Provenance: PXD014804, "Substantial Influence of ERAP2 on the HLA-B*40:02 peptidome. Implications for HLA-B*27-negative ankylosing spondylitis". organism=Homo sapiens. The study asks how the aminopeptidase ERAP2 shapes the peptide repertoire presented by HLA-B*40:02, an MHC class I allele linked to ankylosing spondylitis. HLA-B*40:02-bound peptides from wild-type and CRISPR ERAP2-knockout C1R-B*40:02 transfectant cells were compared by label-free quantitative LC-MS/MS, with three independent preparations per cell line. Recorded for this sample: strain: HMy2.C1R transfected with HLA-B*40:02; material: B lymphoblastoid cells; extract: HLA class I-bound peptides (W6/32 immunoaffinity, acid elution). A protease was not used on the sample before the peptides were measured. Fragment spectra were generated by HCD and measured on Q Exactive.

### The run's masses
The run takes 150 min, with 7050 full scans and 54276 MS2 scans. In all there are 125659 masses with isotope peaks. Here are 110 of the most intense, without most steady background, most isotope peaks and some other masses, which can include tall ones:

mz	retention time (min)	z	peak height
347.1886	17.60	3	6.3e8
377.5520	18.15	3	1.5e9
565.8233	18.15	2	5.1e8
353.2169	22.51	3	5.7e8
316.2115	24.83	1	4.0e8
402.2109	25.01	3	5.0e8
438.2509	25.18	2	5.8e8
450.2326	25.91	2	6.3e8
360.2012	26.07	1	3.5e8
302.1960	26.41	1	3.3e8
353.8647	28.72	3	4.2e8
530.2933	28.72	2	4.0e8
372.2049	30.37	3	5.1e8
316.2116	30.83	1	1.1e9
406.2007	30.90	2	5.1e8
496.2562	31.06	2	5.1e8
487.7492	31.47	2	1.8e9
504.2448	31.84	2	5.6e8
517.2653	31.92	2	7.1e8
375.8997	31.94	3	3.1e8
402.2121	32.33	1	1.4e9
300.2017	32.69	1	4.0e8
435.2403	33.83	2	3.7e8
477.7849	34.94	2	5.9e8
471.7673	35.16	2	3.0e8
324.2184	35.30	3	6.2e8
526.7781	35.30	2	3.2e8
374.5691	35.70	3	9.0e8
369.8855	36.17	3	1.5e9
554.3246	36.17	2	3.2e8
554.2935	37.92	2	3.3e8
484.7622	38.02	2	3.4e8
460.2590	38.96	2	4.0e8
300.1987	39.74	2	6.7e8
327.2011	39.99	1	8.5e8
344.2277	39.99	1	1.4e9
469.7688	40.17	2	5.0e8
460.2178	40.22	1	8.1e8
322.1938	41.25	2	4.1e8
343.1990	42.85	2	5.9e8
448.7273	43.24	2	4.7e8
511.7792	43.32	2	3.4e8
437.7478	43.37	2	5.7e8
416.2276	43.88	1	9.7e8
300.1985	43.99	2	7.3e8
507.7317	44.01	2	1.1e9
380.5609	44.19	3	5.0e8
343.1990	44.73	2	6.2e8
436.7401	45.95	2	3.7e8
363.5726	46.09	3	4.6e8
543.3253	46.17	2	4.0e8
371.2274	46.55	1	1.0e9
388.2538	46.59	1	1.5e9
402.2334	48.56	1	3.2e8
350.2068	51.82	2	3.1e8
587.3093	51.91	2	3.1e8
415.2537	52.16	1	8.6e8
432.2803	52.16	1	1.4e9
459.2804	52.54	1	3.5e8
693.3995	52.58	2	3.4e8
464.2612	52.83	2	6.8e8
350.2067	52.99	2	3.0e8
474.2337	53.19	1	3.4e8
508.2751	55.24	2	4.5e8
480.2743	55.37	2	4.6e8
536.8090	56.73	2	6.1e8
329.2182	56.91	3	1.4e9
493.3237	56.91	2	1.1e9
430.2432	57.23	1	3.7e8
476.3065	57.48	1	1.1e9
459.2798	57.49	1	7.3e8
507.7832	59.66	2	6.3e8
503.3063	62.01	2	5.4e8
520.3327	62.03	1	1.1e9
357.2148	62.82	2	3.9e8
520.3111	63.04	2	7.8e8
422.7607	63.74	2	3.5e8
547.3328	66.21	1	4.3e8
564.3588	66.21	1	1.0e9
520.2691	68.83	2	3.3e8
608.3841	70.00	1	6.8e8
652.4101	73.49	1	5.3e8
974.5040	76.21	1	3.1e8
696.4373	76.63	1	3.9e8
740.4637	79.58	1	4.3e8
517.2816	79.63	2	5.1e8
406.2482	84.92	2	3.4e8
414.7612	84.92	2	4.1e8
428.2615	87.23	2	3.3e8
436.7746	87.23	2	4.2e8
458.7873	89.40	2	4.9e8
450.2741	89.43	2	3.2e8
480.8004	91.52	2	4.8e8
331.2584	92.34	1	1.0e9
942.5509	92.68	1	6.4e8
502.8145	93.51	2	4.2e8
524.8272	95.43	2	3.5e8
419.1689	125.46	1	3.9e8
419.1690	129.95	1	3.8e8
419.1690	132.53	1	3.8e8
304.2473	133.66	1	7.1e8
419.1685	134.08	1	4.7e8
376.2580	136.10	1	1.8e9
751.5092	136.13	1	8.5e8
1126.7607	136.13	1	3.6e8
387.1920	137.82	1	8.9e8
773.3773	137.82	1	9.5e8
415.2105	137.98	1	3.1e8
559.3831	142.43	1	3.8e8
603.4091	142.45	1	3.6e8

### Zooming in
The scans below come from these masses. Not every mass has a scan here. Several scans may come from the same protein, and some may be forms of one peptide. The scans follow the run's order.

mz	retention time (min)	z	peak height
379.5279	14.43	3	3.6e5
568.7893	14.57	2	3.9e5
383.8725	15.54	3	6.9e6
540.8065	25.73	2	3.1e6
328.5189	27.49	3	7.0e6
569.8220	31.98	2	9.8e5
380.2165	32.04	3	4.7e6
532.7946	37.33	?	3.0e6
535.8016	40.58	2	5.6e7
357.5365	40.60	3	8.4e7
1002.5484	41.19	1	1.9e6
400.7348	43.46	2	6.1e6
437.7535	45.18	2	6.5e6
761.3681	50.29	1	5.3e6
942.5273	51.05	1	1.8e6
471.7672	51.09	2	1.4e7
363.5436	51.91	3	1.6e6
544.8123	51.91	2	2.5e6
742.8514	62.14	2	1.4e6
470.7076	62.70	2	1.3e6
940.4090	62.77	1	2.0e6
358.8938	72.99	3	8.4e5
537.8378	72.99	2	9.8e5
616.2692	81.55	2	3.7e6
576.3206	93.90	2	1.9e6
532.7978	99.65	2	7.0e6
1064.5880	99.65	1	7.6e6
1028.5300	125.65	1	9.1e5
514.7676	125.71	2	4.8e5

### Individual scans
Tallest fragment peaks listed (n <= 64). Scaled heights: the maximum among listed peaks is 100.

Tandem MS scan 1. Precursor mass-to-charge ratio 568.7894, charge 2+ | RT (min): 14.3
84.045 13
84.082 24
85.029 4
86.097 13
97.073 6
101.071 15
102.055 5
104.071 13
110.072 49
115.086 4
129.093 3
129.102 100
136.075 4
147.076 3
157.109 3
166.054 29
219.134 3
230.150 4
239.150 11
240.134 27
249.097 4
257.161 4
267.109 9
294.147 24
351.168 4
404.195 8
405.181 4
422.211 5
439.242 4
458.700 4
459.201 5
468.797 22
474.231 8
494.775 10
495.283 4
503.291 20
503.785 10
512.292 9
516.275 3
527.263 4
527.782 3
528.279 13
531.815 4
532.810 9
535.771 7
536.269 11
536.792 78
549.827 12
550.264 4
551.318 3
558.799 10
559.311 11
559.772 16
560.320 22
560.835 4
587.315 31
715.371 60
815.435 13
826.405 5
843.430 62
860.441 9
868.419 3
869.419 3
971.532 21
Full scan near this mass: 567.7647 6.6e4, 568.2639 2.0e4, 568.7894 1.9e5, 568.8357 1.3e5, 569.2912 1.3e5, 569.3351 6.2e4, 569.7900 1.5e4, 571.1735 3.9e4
Proposed sequence: RETSLQQKM(ox) (0.99)
Interpreted peaks:
m/z 166.054: y(1)
m/z 294.147: y(2)
m/z 422.211: y(3)
m/z 550.264: y(4)
m/z 474.231: b(4)
m/z 587.315: b(5)
m/z 715.371: b(6)
m/z 843.430: b(7)
m/z 971.532: b(8)
m/z 230.150: y(2)-CH4SO
m/z 404.195: y(3)-H2O
m/z 405.181: y(3)-NH3
m/z 826.405: b(7)-NH3
m/z 815.435: a(7)
m/z 536.792: parent-CH4SO^2+
m/z 84.045: immonium E-H2O
m/z 84.082: immonium K-NH3
m/z 86.097: immonium L/I
m/z 101.071: immonium Q
m/z 102.055: immonium E

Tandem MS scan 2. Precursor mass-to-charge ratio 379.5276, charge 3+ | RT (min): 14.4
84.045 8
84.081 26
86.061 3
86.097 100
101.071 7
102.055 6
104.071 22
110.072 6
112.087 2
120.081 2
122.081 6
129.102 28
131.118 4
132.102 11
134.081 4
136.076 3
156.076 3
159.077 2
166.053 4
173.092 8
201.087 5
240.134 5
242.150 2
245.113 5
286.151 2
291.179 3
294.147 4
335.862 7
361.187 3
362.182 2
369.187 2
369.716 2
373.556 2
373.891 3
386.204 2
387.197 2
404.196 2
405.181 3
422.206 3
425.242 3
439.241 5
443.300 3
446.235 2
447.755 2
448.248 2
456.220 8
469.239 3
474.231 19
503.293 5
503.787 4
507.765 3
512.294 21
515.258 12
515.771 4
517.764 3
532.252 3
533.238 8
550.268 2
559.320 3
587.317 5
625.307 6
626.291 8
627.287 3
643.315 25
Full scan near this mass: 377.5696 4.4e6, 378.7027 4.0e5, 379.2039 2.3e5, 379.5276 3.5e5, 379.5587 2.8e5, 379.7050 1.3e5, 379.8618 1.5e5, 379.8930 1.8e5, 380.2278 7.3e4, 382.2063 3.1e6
Same neutral mass as scan 1, in a different charge state and at about the same time. The peaks in common include scan 1's b(4), b(5), y(1), y(2), y(3) and y(4).
Proposed sequence: RETSLQQKM(ox) (0.99)
Interpreted peaks:
m/z 166.053: y(1)
m/z 294.147: y(2)
m/z 422.206: y(3)
m/z 550.268: y(4)
m/z 286.151: b(2)
m/z 387.197: b(3)
m/z 474.231: b(4)
m/z 587.317: b(5)
m/z 404.196: y(3)-H2O
m/z 405.181: y(3)-NH3
m/z 532.252: y(4)-H2O
m/z 533.238: y(4)-NH3
m/z 369.187: b(3)-H2O
m/z 456.220: b(4)-H2O
m/z 446.235: a(4)
m/z 559.320: a(5)
m/z 84.045: immonium E-H2O
m/z 84.081: immonium K-NH3
m/z 86.097: immonium L/I
m/z 101.071: immonium Q
m/z 102.055: immonium E
m/z 112.087: immonium R-NH3

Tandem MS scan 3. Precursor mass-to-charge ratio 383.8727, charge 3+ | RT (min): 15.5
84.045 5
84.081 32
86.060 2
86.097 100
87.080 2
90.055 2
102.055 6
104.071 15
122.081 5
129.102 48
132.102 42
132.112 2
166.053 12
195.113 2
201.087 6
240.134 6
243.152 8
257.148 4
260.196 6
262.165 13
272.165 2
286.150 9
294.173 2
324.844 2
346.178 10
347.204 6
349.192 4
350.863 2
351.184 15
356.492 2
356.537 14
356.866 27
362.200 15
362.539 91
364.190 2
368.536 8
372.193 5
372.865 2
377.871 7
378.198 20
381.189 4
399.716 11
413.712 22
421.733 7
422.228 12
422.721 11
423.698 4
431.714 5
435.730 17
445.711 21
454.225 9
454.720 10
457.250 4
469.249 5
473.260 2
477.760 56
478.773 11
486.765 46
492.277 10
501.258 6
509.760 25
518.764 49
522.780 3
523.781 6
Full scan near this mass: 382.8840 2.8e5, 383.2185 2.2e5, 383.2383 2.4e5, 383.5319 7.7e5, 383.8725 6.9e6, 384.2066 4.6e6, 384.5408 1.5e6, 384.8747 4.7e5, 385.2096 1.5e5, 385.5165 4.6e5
Proposed sequence: REARM(ox)TEKL (0.98)
Interpreted peaks:
m/z 132.102: y(1)
m/z 260.196: y(2)
m/z 286.150: b(2)
m/z 257.148: b(4)^2+
m/z 381.189: b(6)^2+
m/z 445.711: b(7)^2+
m/z 509.760: b(8)^2+
m/z 473.260: y(4)-NH3
m/z 362.539: parent-CH4SO^3+
m/z 377.871: parent-H2O^3+
m/z 378.198: parent-NH3^3+
m/z 84.045: immonium E-H2O
m/z 84.081: immonium K-NH3
m/z 86.097: immonium L/I
m/z 102.055: immonium E

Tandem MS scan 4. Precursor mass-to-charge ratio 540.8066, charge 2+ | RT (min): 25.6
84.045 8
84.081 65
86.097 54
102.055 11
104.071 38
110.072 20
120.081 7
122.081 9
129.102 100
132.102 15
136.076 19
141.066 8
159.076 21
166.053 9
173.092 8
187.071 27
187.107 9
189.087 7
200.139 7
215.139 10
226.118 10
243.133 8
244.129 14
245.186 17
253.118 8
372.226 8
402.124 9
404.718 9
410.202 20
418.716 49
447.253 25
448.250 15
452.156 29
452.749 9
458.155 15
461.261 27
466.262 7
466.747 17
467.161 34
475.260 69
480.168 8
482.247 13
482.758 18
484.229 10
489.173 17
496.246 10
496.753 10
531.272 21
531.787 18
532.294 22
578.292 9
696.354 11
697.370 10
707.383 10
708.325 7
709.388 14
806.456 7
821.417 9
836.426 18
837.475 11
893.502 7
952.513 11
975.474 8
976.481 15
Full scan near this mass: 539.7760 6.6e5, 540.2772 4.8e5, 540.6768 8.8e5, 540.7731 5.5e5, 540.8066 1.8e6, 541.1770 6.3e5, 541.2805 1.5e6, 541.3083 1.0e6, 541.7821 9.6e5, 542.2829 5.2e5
Proposed sequence: KDKPTHEIL (0.99)
Interpreted peaks:
m/z 132.102: y(1)
m/z 245.186: y(2)
m/z 709.388: y(6)
m/z 837.475: y(7)
m/z 952.513: y(8)
m/z 244.129: b(2)
m/z 372.226: b(3)
m/z 707.383: b(6)
m/z 836.426: b(7)
m/z 418.716: b(7)^2+
m/z 475.260: b(8)^2+
m/z 226.118: b(2)-H2O
m/z 410.202: b(7)-NH3^2+
m/z 466.747: b(8)-NH3^2+
m/z 532.294: parent-NH3^2+
m/z 578.292: internal PTHEI
m/z 84.045: immonium E-H2O
m/z 84.081: immonium K-NH3
m/z 86.097: immonium L/I
m/z 102.055: immonium E
m/z 110.072: immonium H

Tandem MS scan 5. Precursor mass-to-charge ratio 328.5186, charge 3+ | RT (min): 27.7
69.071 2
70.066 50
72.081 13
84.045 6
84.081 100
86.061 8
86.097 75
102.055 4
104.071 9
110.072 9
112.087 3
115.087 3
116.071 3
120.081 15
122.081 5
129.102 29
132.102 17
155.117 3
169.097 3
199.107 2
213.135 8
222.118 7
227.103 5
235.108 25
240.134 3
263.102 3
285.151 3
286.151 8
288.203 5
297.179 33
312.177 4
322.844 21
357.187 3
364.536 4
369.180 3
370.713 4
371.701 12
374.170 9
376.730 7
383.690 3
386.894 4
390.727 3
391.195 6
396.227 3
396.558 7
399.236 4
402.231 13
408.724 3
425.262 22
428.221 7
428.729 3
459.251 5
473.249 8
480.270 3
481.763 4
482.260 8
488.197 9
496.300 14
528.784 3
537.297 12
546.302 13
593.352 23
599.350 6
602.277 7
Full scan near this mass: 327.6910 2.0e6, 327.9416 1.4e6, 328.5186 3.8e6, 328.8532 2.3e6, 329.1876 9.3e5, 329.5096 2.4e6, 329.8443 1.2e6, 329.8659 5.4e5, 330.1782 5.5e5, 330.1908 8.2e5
Proposed sequence: KDFPAHRI (0.99)
Interpreted peaks:
m/z 132.102: y(1)
m/z 288.203: y(2)
m/z 425.262: y(3)
m/z 213.135: y(3)^2+
m/z 496.300: y(4)
m/z 593.352: y(5)
m/z 297.179: y(5)^2+
m/z 370.713: y(6)^2+
m/z 391.195: b(3)
m/z 227.103: b(2)-NH3
m/z 374.170: b(3)-NH3
m/z 322.844: parent-NH3^3+
m/z 169.097: internal PA
m/z 235.108: internal DF-CO
m/z 263.102: internal DF
m/z 70.066: immonium P
m/z 84.081: immonium K-NH3
m/z 86.097: immonium L/I
m/z 110.072: immonium H
m/z 112.087: immonium R-NH3
m/z 120.081: immonium F

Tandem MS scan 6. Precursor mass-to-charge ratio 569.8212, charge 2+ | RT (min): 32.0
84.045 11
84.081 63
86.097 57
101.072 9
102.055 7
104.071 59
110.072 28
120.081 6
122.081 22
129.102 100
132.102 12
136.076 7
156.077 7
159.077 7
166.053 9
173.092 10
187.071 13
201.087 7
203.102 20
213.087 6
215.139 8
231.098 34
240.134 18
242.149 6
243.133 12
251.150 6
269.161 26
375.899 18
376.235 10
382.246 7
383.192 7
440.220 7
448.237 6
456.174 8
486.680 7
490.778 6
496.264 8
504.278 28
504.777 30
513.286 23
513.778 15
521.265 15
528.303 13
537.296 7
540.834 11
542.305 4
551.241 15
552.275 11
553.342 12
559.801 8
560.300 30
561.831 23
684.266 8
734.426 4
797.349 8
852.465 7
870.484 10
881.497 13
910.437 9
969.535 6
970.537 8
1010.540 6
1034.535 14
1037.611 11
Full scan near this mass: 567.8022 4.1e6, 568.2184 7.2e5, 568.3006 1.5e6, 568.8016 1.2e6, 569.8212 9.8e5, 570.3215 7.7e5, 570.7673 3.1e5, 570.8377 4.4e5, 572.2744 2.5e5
Proposed sequence: KEFSHKIHL (0.99)
Interpreted peaks:
m/z 132.102: y(1)
m/z 269.161: y(2)
m/z 382.246: y(3)
m/z 734.426: y(6)
m/z 881.497: y(7)
m/z 1010.540: y(8)
m/z 870.484: b(7)
m/z 504.278: b(8)^2+
m/z 251.150: y(2)-H2O
m/z 240.134: b(2)-H2O
m/z 852.465: b(7)-H2O
m/z 84.045: immonium E-H2O
m/z 84.081: immonium K-NH3
m/z 86.097: immonium L/I
m/z 102.055: immonium E
m/z 110.072: immonium H
m/z 120.081: immonium F
m/z 504.777: b(8)^2+ 13C

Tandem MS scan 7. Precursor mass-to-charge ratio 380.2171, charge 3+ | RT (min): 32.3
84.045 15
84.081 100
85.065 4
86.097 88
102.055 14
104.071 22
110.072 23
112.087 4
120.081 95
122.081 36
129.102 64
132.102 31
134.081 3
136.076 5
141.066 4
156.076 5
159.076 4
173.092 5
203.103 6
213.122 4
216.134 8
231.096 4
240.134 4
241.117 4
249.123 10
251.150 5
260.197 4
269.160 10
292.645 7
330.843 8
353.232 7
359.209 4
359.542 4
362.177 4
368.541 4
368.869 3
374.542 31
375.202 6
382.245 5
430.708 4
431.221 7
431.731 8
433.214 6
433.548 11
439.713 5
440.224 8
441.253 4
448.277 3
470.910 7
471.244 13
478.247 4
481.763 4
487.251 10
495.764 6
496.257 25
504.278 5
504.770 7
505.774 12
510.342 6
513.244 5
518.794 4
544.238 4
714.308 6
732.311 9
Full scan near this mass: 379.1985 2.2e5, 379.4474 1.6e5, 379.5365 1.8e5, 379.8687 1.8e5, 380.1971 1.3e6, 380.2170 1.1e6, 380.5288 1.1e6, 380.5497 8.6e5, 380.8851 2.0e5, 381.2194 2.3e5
Same neutral mass as scan 6, at another charge and at about the same time. Recurring here: that scan's b(8)^2+, y(1), y(2) and y(3).
Proposed sequence: KEFSHKIHL (0.99)
Interpreted peaks:
m/z 132.102: y(1)
m/z 269.160: y(2)
m/z 382.245: y(3)
m/z 510.342: y(4)
m/z 441.253: y(7)^2+
m/z 505.774: y(8)^2+
m/z 504.278: b(8)^2+
m/z 251.150: y(2)-H2O
m/z 359.209: y(6)-NH3^2+
m/z 240.134: b(2)-H2O
m/z 241.117: b(2)-NH3
m/z 495.764: b(8)-NH3^2+
m/z 374.542: parent-NH3^3+
m/z 84.045: immonium E-H2O
m/z 84.081: immonium K-NH3
m/z 86.097: immonium L/I
m/z 102.055: immonium E
m/z 110.072: immonium H
m/z 120.081: immonium F

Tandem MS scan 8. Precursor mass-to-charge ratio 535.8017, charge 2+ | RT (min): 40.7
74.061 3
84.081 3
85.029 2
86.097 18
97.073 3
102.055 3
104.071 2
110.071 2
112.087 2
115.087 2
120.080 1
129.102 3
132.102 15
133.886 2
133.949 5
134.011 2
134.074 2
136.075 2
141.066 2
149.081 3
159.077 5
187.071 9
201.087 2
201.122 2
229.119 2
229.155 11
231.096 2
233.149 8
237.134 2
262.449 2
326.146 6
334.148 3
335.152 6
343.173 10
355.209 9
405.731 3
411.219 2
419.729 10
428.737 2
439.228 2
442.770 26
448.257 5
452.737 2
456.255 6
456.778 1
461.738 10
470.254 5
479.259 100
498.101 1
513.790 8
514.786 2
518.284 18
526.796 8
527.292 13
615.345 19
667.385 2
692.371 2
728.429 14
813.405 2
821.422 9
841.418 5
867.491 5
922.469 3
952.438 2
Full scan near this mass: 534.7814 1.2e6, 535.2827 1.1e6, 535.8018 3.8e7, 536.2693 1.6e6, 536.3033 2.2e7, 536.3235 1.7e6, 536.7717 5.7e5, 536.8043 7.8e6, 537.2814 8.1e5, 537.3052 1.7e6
Proposed sequence: GERLPRETL (0.99)
Interpreted peaks:
m/z 132.102: y(1)
m/z 233.149: y(2)
m/z 615.345: y(5)
m/z 728.429: y(6)
m/z 442.770: y(7)^2+
m/z 187.071: b(2)
m/z 343.173: b(3)
m/z 456.255: b(4)
m/z 355.209: b(6)^2+
m/z 419.729: b(7)^2+
m/z 470.254: b(8)^2+
m/z 326.146: b(3)-NH3
m/z 439.228: b(4)-NH3
m/z 821.422: b(7)-NH3
m/z 411.219: b(7)-NH3^2+
m/z 922.469: b(8)-NH3
m/z 461.738: b(8)-NH3^2+
m/z 159.077: a(2)
m/z 526.796: parent-H2O^2+
m/z 527.292: parent-NH3^2+
m/z 231.096: internal ET
m/z 74.061: immonium T
m/z 86.097: immonium L/I
m/z 102.055: immonium E
m/z 112.087: immonium R-NH3

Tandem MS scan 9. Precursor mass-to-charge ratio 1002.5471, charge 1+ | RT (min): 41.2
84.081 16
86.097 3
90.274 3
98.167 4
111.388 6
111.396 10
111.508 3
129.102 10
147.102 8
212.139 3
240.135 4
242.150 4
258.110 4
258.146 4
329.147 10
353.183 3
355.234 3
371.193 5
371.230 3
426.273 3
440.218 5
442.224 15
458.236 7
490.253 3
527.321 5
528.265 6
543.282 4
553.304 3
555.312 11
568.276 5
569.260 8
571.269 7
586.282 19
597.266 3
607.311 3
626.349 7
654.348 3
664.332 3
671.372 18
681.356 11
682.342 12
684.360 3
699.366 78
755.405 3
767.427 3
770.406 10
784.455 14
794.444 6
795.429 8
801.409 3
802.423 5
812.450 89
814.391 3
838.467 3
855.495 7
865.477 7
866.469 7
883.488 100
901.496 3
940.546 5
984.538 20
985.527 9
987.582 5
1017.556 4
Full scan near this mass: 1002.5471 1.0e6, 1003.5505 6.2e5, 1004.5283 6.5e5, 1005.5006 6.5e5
Proposed sequence: KEAEQILAT (0.99)
Interpreted peaks:
m/z 258.146: b(2)
m/z 586.282: b(5)
m/z 699.366: b(6)
m/z 812.450: b(7)
m/z 883.488: b(8)
m/z 527.321: y(5)-H2O
m/z 440.218: b(4)-H2O
m/z 568.276: b(5)-H2O
m/z 569.260: b(5)-NH3
m/z 681.356: b(6)-H2O
m/z 682.342: b(6)-NH3
m/z 794.444: b(7)-H2O
m/z 795.429: b(7)-NH3
m/z 865.477: b(8)-H2O
m/z 866.469: b(8)-NH3
m/z 671.372: a(6)
m/z 784.455: a(7)
m/z 855.495: a(8)
m/z 984.538: parent-H2O
m/z 985.527: parent-NH3
m/z 242.150: internal QI
m/z 258.110: internal EQ
m/z 329.147: internal AEQ
m/z 353.183: internal EQI-H2O
m/z 355.234: internal QIL
m/z 371.193: internal EQI
m/z 426.273: internal QILA
m/z 84.081: immonium K-NH3
m/z 86.097: immonium L/I

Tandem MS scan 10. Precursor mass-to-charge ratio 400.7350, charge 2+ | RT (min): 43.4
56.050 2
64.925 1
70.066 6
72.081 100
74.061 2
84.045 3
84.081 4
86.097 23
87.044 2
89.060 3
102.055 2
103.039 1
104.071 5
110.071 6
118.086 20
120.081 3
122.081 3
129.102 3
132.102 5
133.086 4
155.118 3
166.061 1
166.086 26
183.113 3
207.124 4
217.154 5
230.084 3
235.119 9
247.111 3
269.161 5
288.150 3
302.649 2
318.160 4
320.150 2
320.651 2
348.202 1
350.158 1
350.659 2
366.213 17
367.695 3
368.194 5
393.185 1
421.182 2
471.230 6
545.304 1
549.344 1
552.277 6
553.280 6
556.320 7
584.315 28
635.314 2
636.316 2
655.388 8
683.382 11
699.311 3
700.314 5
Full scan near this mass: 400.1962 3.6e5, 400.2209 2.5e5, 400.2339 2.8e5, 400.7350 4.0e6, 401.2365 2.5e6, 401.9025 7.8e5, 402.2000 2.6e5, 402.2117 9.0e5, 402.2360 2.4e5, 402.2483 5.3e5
Proposed sequence: REGAGLVV (0.40)
Interpreted peaks:
m/z 118.086: y(1)
m/z 217.154: y(2)
m/z 471.230: b(5)
m/z 584.315: b(6)
m/z 683.382: b(7)
m/z 556.320: a(6)
m/z 655.388: a(7)
m/z 72.081: immonium V
m/z 84.045: immonium E-H2O
m/z 86.097: immonium L/I
m/z 102.055: immonium E

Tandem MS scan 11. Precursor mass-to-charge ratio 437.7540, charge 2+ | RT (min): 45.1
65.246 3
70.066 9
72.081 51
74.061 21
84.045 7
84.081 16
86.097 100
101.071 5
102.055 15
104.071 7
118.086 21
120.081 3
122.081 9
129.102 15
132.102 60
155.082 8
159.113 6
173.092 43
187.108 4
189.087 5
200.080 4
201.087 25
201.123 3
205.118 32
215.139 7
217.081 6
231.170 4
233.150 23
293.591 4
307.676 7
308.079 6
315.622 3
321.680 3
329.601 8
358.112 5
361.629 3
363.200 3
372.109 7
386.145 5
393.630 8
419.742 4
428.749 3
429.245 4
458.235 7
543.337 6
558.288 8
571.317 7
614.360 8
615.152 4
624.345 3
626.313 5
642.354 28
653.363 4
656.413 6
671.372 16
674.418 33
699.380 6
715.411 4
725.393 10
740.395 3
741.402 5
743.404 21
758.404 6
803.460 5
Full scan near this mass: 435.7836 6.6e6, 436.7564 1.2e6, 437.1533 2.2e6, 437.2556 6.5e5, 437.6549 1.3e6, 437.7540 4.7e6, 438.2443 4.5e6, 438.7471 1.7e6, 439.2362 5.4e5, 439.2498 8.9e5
Proposed sequence: AETRIATL (0.75); AERTLATL (0.15); AELRTATL (0.05)
More than one peptide fits the precursor and some of the fragments.
Interpreted peaks under the best match:
m/z 132.102: y(1)
m/z 233.150: y(2)
m/z 674.418: y(6)
m/z 803.460: y(7)
m/z 201.087: b(2)
m/z 458.235: b(4)
m/z 571.317: b(5)
m/z 642.354: b(6)
m/z 321.680: b(6)^2+
m/z 743.404: b(7)
m/z 215.139: y(2)-H2O
m/z 656.413: y(6)-H2O
m/z 624.345: b(6)-H2O
m/z 725.393: b(7)-H2O
m/z 363.200: b(7)-H2O^2+
m/z 173.092: a(2)
m/z 614.360: a(6)
m/z 715.411: a(7)
m/z 428.749: parent-H2O^2+
m/z 74.061: immonium T
m/z 84.045: immonium E-H2O
m/z 86.097: immonium L/I
m/z 102.055: immonium E

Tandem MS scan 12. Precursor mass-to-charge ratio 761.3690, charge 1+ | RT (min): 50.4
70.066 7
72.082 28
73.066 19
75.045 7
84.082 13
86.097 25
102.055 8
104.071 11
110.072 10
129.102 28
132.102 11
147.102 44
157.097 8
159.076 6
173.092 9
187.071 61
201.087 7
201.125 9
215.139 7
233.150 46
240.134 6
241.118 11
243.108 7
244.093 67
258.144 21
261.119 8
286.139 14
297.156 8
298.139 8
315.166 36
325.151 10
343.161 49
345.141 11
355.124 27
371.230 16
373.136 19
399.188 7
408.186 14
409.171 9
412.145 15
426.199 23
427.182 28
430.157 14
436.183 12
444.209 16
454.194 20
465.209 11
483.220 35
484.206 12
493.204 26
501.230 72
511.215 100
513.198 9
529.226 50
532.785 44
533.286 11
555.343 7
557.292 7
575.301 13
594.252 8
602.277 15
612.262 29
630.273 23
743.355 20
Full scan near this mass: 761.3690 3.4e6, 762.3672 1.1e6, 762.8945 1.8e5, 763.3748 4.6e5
Proposed sequence: GEGEGVTL (0.99)
Interpreted peaks:
m/z 132.102: y(1)
m/z 233.150: y(2)
m/z 575.301: y(6)
m/z 187.071: b(2)
m/z 244.093: b(3)
m/z 373.136: b(4)
m/z 430.157: b(5)
m/z 529.226: b(6)
m/z 630.273: b(7)
m/z 215.139: y(2)-H2O
m/z 371.230: y(4)-H2O
m/z 557.292: y(6)-H2O
m/z 355.124: b(4)-H2O
m/z 412.145: b(5)-H2O
m/z 511.215: b(6)-H2O
m/z 612.262: b(7)-H2O
m/z 159.076: a(2)
m/z 345.141: a(4)
m/z 501.230: a(6)
m/z 602.277: a(7)
m/z 743.355: parent-H2O
m/z 129.102: internal GV-CO
m/z 157.097: internal GV
m/z 201.125: internal VT
m/z 240.134: internal GVT-H2O
m/z 258.144: internal GVT
m/z 286.139: internal EGV
m/z 343.161: internal GEGV
m/z 72.082: immonium V
m/z 86.097: immonium L/I
m/z 102.055: immonium E

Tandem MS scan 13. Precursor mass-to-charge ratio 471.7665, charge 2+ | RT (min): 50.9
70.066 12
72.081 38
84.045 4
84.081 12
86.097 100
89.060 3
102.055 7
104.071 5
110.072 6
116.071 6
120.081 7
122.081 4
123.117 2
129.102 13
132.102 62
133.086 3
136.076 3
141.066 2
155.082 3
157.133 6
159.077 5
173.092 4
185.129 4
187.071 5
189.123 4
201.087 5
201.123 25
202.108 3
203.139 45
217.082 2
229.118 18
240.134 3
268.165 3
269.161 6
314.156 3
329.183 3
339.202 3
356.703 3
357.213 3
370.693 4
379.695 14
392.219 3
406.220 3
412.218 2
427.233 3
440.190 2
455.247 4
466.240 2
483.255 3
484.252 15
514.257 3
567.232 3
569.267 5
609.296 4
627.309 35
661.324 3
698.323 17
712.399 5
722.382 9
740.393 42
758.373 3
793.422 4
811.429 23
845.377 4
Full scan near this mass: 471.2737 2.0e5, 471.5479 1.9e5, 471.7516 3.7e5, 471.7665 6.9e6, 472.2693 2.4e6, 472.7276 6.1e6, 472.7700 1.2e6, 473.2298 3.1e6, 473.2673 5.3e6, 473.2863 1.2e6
Proposed sequence: KEAGSPGLAL (0.90)
Interpreted peaks:
m/z 132.102: y(1)
m/z 203.139: y(2)
m/z 329.183: b(3)
m/z 627.309: b(7)
m/z 314.156: b(7)^2+
m/z 740.393: b(8)
m/z 811.429: b(9)
m/z 406.220: b(9)^2+
m/z 185.129: y(2)-H2O
m/z 240.134: b(2)-H2O
m/z 609.296: b(7)-H2O
m/z 722.382: b(8)-H2O
m/z 793.422: b(9)-H2O
m/z 712.399: a(8)
m/z 155.082: internal PG
m/z 173.092: internal EA-CO
m/z 201.087: internal EA
m/z 268.165: internal PGL
m/z 339.202: internal PGLA
m/z 70.066: immonium P
m/z 84.045: immonium E-H2O
m/z 84.081: immonium K-NH3
m/z 86.097: immonium L/I
m/z 102.055: immonium E

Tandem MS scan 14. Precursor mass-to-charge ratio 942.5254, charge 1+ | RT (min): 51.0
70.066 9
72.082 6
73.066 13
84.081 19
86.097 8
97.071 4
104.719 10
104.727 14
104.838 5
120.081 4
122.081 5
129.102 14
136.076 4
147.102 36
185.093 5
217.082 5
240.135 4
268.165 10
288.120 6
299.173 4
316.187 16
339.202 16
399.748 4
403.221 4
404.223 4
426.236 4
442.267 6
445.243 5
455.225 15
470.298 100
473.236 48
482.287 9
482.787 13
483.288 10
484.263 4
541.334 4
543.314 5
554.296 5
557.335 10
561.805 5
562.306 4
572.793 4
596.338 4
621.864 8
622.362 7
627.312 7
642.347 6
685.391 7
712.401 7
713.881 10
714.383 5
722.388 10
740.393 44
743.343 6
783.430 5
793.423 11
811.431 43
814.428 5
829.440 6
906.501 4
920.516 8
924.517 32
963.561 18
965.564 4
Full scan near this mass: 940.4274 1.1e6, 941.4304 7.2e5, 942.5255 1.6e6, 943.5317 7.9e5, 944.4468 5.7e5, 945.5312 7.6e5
Same neutral mass as scan 13, in a different charge state and at about the same time. Recurring here: scan 13's b(7), b(8) and b(9).
Proposed sequence: KEAGSPGLAL (0.99)
Interpreted peaks:
m/z 470.298: y(5)
m/z 557.335: y(6)
m/z 685.391: y(8)
m/z 814.428: y(9)
m/z 473.236: b(5)
m/z 627.312: b(7)
m/z 740.393: b(8)
m/z 811.431: b(9)
m/z 596.338: y(7)-H2O
m/z 455.225: b(5)-H2O
m/z 722.388: b(8)-H2O
m/z 793.423: b(9)-H2O
m/z 445.243: a(5)
m/z 712.401: a(8)
m/z 924.517: parent-H2O
m/z 185.093: internal SP
m/z 268.165: internal PGL
m/z 339.202: internal PGLA
m/z 70.066: immonium P
m/z 84.081: immonium K-NH3
m/z 86.097: immonium L/I

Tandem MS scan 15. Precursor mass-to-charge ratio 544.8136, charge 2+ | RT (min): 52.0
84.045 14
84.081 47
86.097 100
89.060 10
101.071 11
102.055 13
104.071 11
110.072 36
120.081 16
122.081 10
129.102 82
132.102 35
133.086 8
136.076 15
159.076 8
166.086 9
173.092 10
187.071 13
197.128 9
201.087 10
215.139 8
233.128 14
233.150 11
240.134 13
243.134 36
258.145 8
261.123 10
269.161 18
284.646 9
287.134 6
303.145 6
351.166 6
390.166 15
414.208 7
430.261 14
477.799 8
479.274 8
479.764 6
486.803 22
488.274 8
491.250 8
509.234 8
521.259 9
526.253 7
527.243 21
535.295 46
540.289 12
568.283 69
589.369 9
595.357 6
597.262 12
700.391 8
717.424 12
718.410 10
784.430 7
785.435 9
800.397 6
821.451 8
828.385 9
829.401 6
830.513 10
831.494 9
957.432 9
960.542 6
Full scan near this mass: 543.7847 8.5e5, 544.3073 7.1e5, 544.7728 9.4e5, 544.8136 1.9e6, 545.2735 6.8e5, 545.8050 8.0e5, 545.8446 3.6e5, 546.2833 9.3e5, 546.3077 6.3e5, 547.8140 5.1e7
Proposed sequence: KELSEKLEL (0.90); KEIVTEEKI (0.05)
More than one peptide fits the precursor and some of the fragments.
Interpreted peaks under the best match:
m/z 132.102: y(1)
m/z 718.410: y(6)
m/z 831.494: y(7)
m/z 960.542: y(8)
m/z 258.145: b(2)
m/z 479.274: b(8)^2+
m/z 243.134: y(2)-H2O
m/z 700.391: y(6)-H2O
m/z 240.134: b(2)-H2O
m/z 84.045: immonium E-H2O
m/z 84.081: immonium K-NH3
m/z 86.097: immonium L/I
m/z 102.055: immonium E

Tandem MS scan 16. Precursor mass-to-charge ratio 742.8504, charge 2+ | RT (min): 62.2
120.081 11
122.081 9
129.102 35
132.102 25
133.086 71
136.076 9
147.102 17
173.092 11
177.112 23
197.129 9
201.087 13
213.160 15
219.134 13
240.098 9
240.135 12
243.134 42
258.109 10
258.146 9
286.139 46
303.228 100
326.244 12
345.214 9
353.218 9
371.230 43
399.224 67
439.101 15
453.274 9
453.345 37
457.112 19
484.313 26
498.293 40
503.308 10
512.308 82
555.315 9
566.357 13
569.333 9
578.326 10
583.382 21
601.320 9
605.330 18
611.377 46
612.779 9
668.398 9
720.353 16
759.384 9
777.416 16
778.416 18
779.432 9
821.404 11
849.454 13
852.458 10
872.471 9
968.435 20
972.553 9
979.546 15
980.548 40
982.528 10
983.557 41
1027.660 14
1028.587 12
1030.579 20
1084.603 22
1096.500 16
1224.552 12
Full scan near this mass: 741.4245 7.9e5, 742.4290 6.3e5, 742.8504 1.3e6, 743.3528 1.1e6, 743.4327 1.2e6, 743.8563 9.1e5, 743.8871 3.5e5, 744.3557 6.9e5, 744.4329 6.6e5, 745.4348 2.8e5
Proposed sequence: KEISFDTM(ox)QQEL (0.99)
Interpreted peaks:
m/z 132.102: y(1)
m/z 258.146: b(2)
m/z 371.230: b(3)
m/z 605.330: b(5)
m/z 720.353: b(6)
m/z 821.404: b(7)
m/z 968.435: b(8)
m/z 1096.500: b(9)
m/z 1224.552: b(10)
m/z 612.779: b(10)^2+
m/z 243.134: y(2)-H2O
m/z 240.135: b(2)-H2O
m/z 353.218: b(3)-H2O
m/z 120.081: immonium F

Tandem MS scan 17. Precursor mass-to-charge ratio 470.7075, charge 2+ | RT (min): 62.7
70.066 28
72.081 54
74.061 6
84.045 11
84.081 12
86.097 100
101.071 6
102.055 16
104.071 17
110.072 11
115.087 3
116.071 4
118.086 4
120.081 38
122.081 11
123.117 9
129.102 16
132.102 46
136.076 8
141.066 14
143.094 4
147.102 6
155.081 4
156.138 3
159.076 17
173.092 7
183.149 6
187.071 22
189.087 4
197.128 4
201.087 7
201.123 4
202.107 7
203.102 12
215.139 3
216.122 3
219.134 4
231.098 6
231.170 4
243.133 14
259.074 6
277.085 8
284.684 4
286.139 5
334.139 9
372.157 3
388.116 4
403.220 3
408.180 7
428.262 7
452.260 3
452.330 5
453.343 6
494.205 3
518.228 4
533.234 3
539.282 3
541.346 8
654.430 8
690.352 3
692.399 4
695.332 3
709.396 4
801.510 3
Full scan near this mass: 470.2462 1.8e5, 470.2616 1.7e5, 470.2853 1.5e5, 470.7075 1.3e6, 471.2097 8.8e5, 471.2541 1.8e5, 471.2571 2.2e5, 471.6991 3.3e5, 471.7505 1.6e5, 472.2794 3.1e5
Proposed sequence: ADFAQM(ox)EL (0.90)
Interpreted peaks:
m/z 132.102: y(1)
m/z 408.180: y(3)
m/z 187.071: b(2)
m/z 334.139: b(3)
m/z 533.234: b(5)
m/z 243.133: y(2)-H2O
m/z 518.228: y(4)-H2O
m/z 159.076: a(2)
m/z 494.205: internal FAQM(ox)
m/z 84.045: immonium E-H2O
m/z 86.097: immonium L/I
m/z 101.071: immonium Q
m/z 102.055: immonium E
m/z 120.081: immonium F

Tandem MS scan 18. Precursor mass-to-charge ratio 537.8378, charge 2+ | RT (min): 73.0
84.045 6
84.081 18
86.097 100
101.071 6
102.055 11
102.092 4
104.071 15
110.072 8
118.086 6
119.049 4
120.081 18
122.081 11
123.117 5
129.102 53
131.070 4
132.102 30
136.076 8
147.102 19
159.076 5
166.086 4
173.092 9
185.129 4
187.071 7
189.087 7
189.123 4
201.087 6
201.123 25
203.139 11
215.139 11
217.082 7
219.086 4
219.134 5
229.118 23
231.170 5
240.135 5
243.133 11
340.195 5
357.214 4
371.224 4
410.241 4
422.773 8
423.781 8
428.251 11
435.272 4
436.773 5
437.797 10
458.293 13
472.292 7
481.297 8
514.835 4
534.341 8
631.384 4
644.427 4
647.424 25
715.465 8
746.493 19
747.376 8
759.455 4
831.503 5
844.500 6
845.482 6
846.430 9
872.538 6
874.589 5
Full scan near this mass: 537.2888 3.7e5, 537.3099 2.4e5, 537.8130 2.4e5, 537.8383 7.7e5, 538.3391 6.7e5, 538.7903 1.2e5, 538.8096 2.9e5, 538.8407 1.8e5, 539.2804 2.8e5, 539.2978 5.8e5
Proposed sequence: AEKVLVLRF (0.99)
Interpreted peaks:
m/z 166.086: y(1)
m/z 435.272: y(3)
m/z 534.341: y(4)
m/z 647.424: y(5)
m/z 746.493: y(6)
m/z 874.589: y(7)
m/z 437.797: y(7)^2+
m/z 201.087: b(2)
m/z 428.251: b(4)
m/z 410.241: b(4)-H2O
m/z 173.092: a(2)
m/z 357.214: internal EKV
m/z 84.045: immonium E-H2O
m/z 84.081: immonium K-NH3
m/z 86.097: immonium L/I
m/z 102.055: immonium E
m/z 120.081: immonium F

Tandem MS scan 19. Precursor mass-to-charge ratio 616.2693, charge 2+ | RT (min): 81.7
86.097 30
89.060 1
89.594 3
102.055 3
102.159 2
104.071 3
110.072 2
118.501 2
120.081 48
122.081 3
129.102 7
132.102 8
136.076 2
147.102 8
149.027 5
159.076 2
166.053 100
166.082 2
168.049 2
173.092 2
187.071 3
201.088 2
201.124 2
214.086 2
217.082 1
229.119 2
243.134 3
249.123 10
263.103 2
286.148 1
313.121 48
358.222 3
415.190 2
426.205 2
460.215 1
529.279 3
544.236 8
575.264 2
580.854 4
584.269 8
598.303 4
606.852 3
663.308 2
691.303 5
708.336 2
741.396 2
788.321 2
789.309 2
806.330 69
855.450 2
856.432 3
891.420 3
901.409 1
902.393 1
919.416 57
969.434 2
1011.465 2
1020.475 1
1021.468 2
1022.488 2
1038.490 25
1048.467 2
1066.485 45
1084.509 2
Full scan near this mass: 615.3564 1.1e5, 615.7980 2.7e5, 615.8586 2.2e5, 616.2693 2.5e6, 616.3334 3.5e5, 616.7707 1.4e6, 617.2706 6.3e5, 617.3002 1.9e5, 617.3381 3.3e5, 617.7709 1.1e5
Proposed sequence: REEEFDLFM(ox) (0.99)
Interpreted peaks:
m/z 166.053: y(1)
m/z 313.121: y(2)
m/z 426.205: y(3)
m/z 286.148: b(2)
m/z 415.190: b(3)
m/z 544.236: b(4)
m/z 691.303: b(5)
m/z 806.330: b(6)
m/z 919.416: b(7)
m/z 460.215: b(7)^2+
m/z 1066.485: b(8)
m/z 249.123: y(2)-CH4SO
m/z 788.321: b(6)-H2O
m/z 789.309: b(6)-NH3
m/z 901.409: b(7)-H2O
m/z 902.393: b(7)-NH3
m/z 1048.467: b(8)-H2O
m/z 663.308: a(5)
m/z 891.420: a(7)
m/z 1038.490: a(8)
m/z 584.269: parent-CH4SO^2+
m/z 201.124: internal DL-CO
m/z 229.119: internal DL
m/z 263.103: internal FD
m/z 86.097: immonium L/I
m/z 102.055: immonium E
m/z 120.081: immonium F

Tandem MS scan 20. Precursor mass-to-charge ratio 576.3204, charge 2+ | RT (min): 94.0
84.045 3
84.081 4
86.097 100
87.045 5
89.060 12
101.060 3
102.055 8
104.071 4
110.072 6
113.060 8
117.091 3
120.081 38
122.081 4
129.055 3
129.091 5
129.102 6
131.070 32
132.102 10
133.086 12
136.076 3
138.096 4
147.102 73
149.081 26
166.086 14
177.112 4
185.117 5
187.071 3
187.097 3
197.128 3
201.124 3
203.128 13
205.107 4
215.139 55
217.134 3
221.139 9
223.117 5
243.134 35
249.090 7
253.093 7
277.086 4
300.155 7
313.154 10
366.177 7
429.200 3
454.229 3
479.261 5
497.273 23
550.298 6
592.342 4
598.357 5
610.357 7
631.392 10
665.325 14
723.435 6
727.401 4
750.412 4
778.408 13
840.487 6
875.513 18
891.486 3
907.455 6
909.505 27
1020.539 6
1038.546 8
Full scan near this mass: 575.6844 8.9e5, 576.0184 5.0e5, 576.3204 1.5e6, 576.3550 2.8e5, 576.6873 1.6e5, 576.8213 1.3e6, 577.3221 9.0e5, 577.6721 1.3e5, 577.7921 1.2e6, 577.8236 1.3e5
Proposed sequence: LEGELIHDLL (0.99)
Interpreted peaks:
m/z 132.102: y(1)
m/z 497.273: y(4)
m/z 610.357: y(5)
m/z 723.435: y(6)
m/z 909.505: y(8)
m/z 1038.546: y(9)
m/z 243.134: b(2)
m/z 300.155: b(3)
m/z 429.200: b(4)
m/z 907.455: b(8)
m/z 454.229: b(8)^2+
m/z 1020.539: b(9)
m/z 479.261: y(4)-H2O
m/z 592.342: y(5)-H2O
m/z 891.486: y(8)-H2O
m/z 215.139: a(2)
m/z 187.071: internal EG
m/z 253.093: internal HD
m/z 366.177: internal IHD
m/z 84.045: immonium E-H2O
m/z 86.097: immonium L/I
m/z 102.055: immonium E
m/z 110.072: immonium H

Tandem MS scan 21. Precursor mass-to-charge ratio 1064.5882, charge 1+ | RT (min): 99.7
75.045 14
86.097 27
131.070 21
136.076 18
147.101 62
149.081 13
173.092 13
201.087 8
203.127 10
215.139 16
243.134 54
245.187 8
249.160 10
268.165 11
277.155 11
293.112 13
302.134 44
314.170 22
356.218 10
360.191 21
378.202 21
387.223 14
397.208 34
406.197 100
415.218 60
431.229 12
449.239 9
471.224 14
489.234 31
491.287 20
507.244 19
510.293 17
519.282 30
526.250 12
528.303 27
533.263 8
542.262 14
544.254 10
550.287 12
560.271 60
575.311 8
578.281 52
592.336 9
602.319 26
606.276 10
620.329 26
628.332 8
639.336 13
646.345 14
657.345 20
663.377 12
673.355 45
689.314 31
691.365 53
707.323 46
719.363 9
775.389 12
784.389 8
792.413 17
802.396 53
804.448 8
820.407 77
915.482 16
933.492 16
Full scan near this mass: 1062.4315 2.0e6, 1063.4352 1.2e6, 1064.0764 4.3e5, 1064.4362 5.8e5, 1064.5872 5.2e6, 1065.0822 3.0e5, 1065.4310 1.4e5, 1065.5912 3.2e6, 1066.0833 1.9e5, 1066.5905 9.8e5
Proposed sequence: LEYLTAEIL (0.90); LTYAELELI (0.05)
More than one peptide fits the precursor and some of the fragments.
Interpreted peaks under the best match:
m/z 245.187: y(2)
m/z 243.134: b(2)
m/z 406.197: b(3)
m/z 519.282: b(4)
m/z 620.329: b(5)
m/z 691.365: b(6)
m/z 820.407: b(7)
m/z 933.492: b(8)
m/z 356.218: y(3)-H2O
m/z 528.303: y(5)-H2O
m/z 804.448: y(7)-H2O
m/z 602.319: b(5)-H2O
m/z 673.355: b(6)-H2O
m/z 802.396: b(7)-H2O
m/z 915.482: b(8)-H2O
m/z 215.139: a(2)
m/z 378.202: a(3)
m/z 491.287: a(4)
m/z 592.336: a(5)
m/z 792.413: a(7)
m/z 173.092: internal TA
m/z 201.087: internal AE
m/z 249.160: internal YL-CO
m/z 277.155: internal YL
m/z 293.112: internal EY
m/z 302.134: internal TAE
m/z 314.170: internal AEI
m/z 415.218: internal LTAE
m/z 449.239: internal YLTA
m/z 507.244: internal EYLT
m/z 86.097: immonium L/I
m/z 136.076: immonium Y

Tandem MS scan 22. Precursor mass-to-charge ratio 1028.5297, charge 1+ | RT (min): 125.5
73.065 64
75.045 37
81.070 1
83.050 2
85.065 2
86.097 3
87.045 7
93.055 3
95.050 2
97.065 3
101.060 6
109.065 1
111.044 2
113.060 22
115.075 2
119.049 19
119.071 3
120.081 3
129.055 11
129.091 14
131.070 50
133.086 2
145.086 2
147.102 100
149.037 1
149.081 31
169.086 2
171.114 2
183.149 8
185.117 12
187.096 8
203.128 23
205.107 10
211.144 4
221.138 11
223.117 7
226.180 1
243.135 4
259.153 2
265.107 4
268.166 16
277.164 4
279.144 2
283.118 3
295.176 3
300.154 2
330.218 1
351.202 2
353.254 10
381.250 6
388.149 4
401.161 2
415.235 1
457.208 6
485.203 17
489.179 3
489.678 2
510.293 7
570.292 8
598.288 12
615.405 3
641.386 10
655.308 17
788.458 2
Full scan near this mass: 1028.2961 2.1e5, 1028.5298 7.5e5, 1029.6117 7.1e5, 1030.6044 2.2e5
Proposed sequence: (pyro)-QEFPLGIEL (0.90)
Interpreted peaks:
m/z 641.386: y(6)
m/z 788.458: y(7)
m/z 388.149: b(3)
m/z 485.203: b(4)
m/z 598.288: b(5)
m/z 655.308: b(6)
m/z 243.135: y(2)-H2O
m/z 457.208: a(4)
m/z 570.292: a(5)
m/z 86.097: immonium L/I
m/z 120.081: immonium F

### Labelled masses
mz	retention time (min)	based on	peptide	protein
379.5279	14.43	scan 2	RETSLQQKM(ox)	CCHCR1
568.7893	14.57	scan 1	RETSLQQKM(ox)	CCHCR1
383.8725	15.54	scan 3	REARM(ox)TEKL	SMARCA2
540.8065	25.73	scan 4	KDKPTHEIL	PHKB
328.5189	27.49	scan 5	KDFPAHRI	KLHL12
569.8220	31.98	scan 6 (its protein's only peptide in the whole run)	KEFSHKIHL	PYROXD1 (rests on one peptide)
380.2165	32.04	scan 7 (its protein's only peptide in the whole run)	KEFSHKIHL	PYROXD1 (rests on one peptide)
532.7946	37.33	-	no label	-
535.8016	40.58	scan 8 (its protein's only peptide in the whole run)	GERLPRETL	TRAPPC6A (rests on one peptide)
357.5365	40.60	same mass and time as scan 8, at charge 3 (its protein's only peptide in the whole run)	GERLPRETL	TRAPPC6A (rests on one peptide)
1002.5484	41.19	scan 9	KEAEQILAT	MED4
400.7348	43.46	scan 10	REGAGLVV (only a guess)	KLHL12, if the peptide is right
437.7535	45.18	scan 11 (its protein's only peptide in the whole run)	AETRIATL (uncertain)	TRMT12, if the peptide is right (rests on one peptide)
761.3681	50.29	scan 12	GEGEGVTL	SLC7A5 (or a close relative)
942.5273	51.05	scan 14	KEAGSPGLAL	SLC7A5 (or a close relative)
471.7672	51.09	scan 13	KEAGSPGLAL	SLC7A5 (or a close relative)
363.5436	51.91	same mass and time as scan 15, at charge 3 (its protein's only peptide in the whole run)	KELSEKLEL	OPTN (rests on one peptide)
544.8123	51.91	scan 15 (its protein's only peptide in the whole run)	KELSEKLEL	OPTN (rests on one peptide)
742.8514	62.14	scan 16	KEISFDTM(ox)QQEL	EIF3M
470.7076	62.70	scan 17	ADFAQM(ox)EL	COG5
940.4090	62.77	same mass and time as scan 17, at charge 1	ADFAQM(ox)EL	COG5
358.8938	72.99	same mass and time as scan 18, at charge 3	AEKVLVLRF	TXNL4B
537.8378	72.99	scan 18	AEKVLVLRF	TXNL4B
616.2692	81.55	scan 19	REEEFDLFM(ox)	SMARCA2
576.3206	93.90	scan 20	LEGELIHDLL	EIF3M
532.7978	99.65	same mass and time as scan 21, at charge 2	LEYLTAEIL	MACROH2A1 (or a close relative)
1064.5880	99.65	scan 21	LEYLTAEIL	MACROH2A1 (or a close relative)
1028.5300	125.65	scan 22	(pyro)-QEFPLGIEL	ANKRD13C
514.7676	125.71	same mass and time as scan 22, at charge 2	(pyro)-QEFPLGIEL	ANKRD13C

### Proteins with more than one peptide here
- Scans 3 and 19: 2 peptides of SWI/SNF-related matrix-associated actin-dependent regulator of chromatin subfamily A member 2 (SMARCA2, P51531). These scans cover residues 424-432 and 1246-1254 of its 1590 residues.
- Scans 12, 13 and 14: 2 peptides of Large neutral amino acids transporter small subunit 1 (SLC7A5, Q01650). These scans cover residues 39-46 and 77-86 of its 507 residues. Each could also come from a close relative.
- Scans 16 and 20: 2 peptides of Eukaryotic translation initiation factor 3 subunit M (EIF3M, Q7L2H7). These scans cover residues 232-241 and 290-301 of its 374 residues.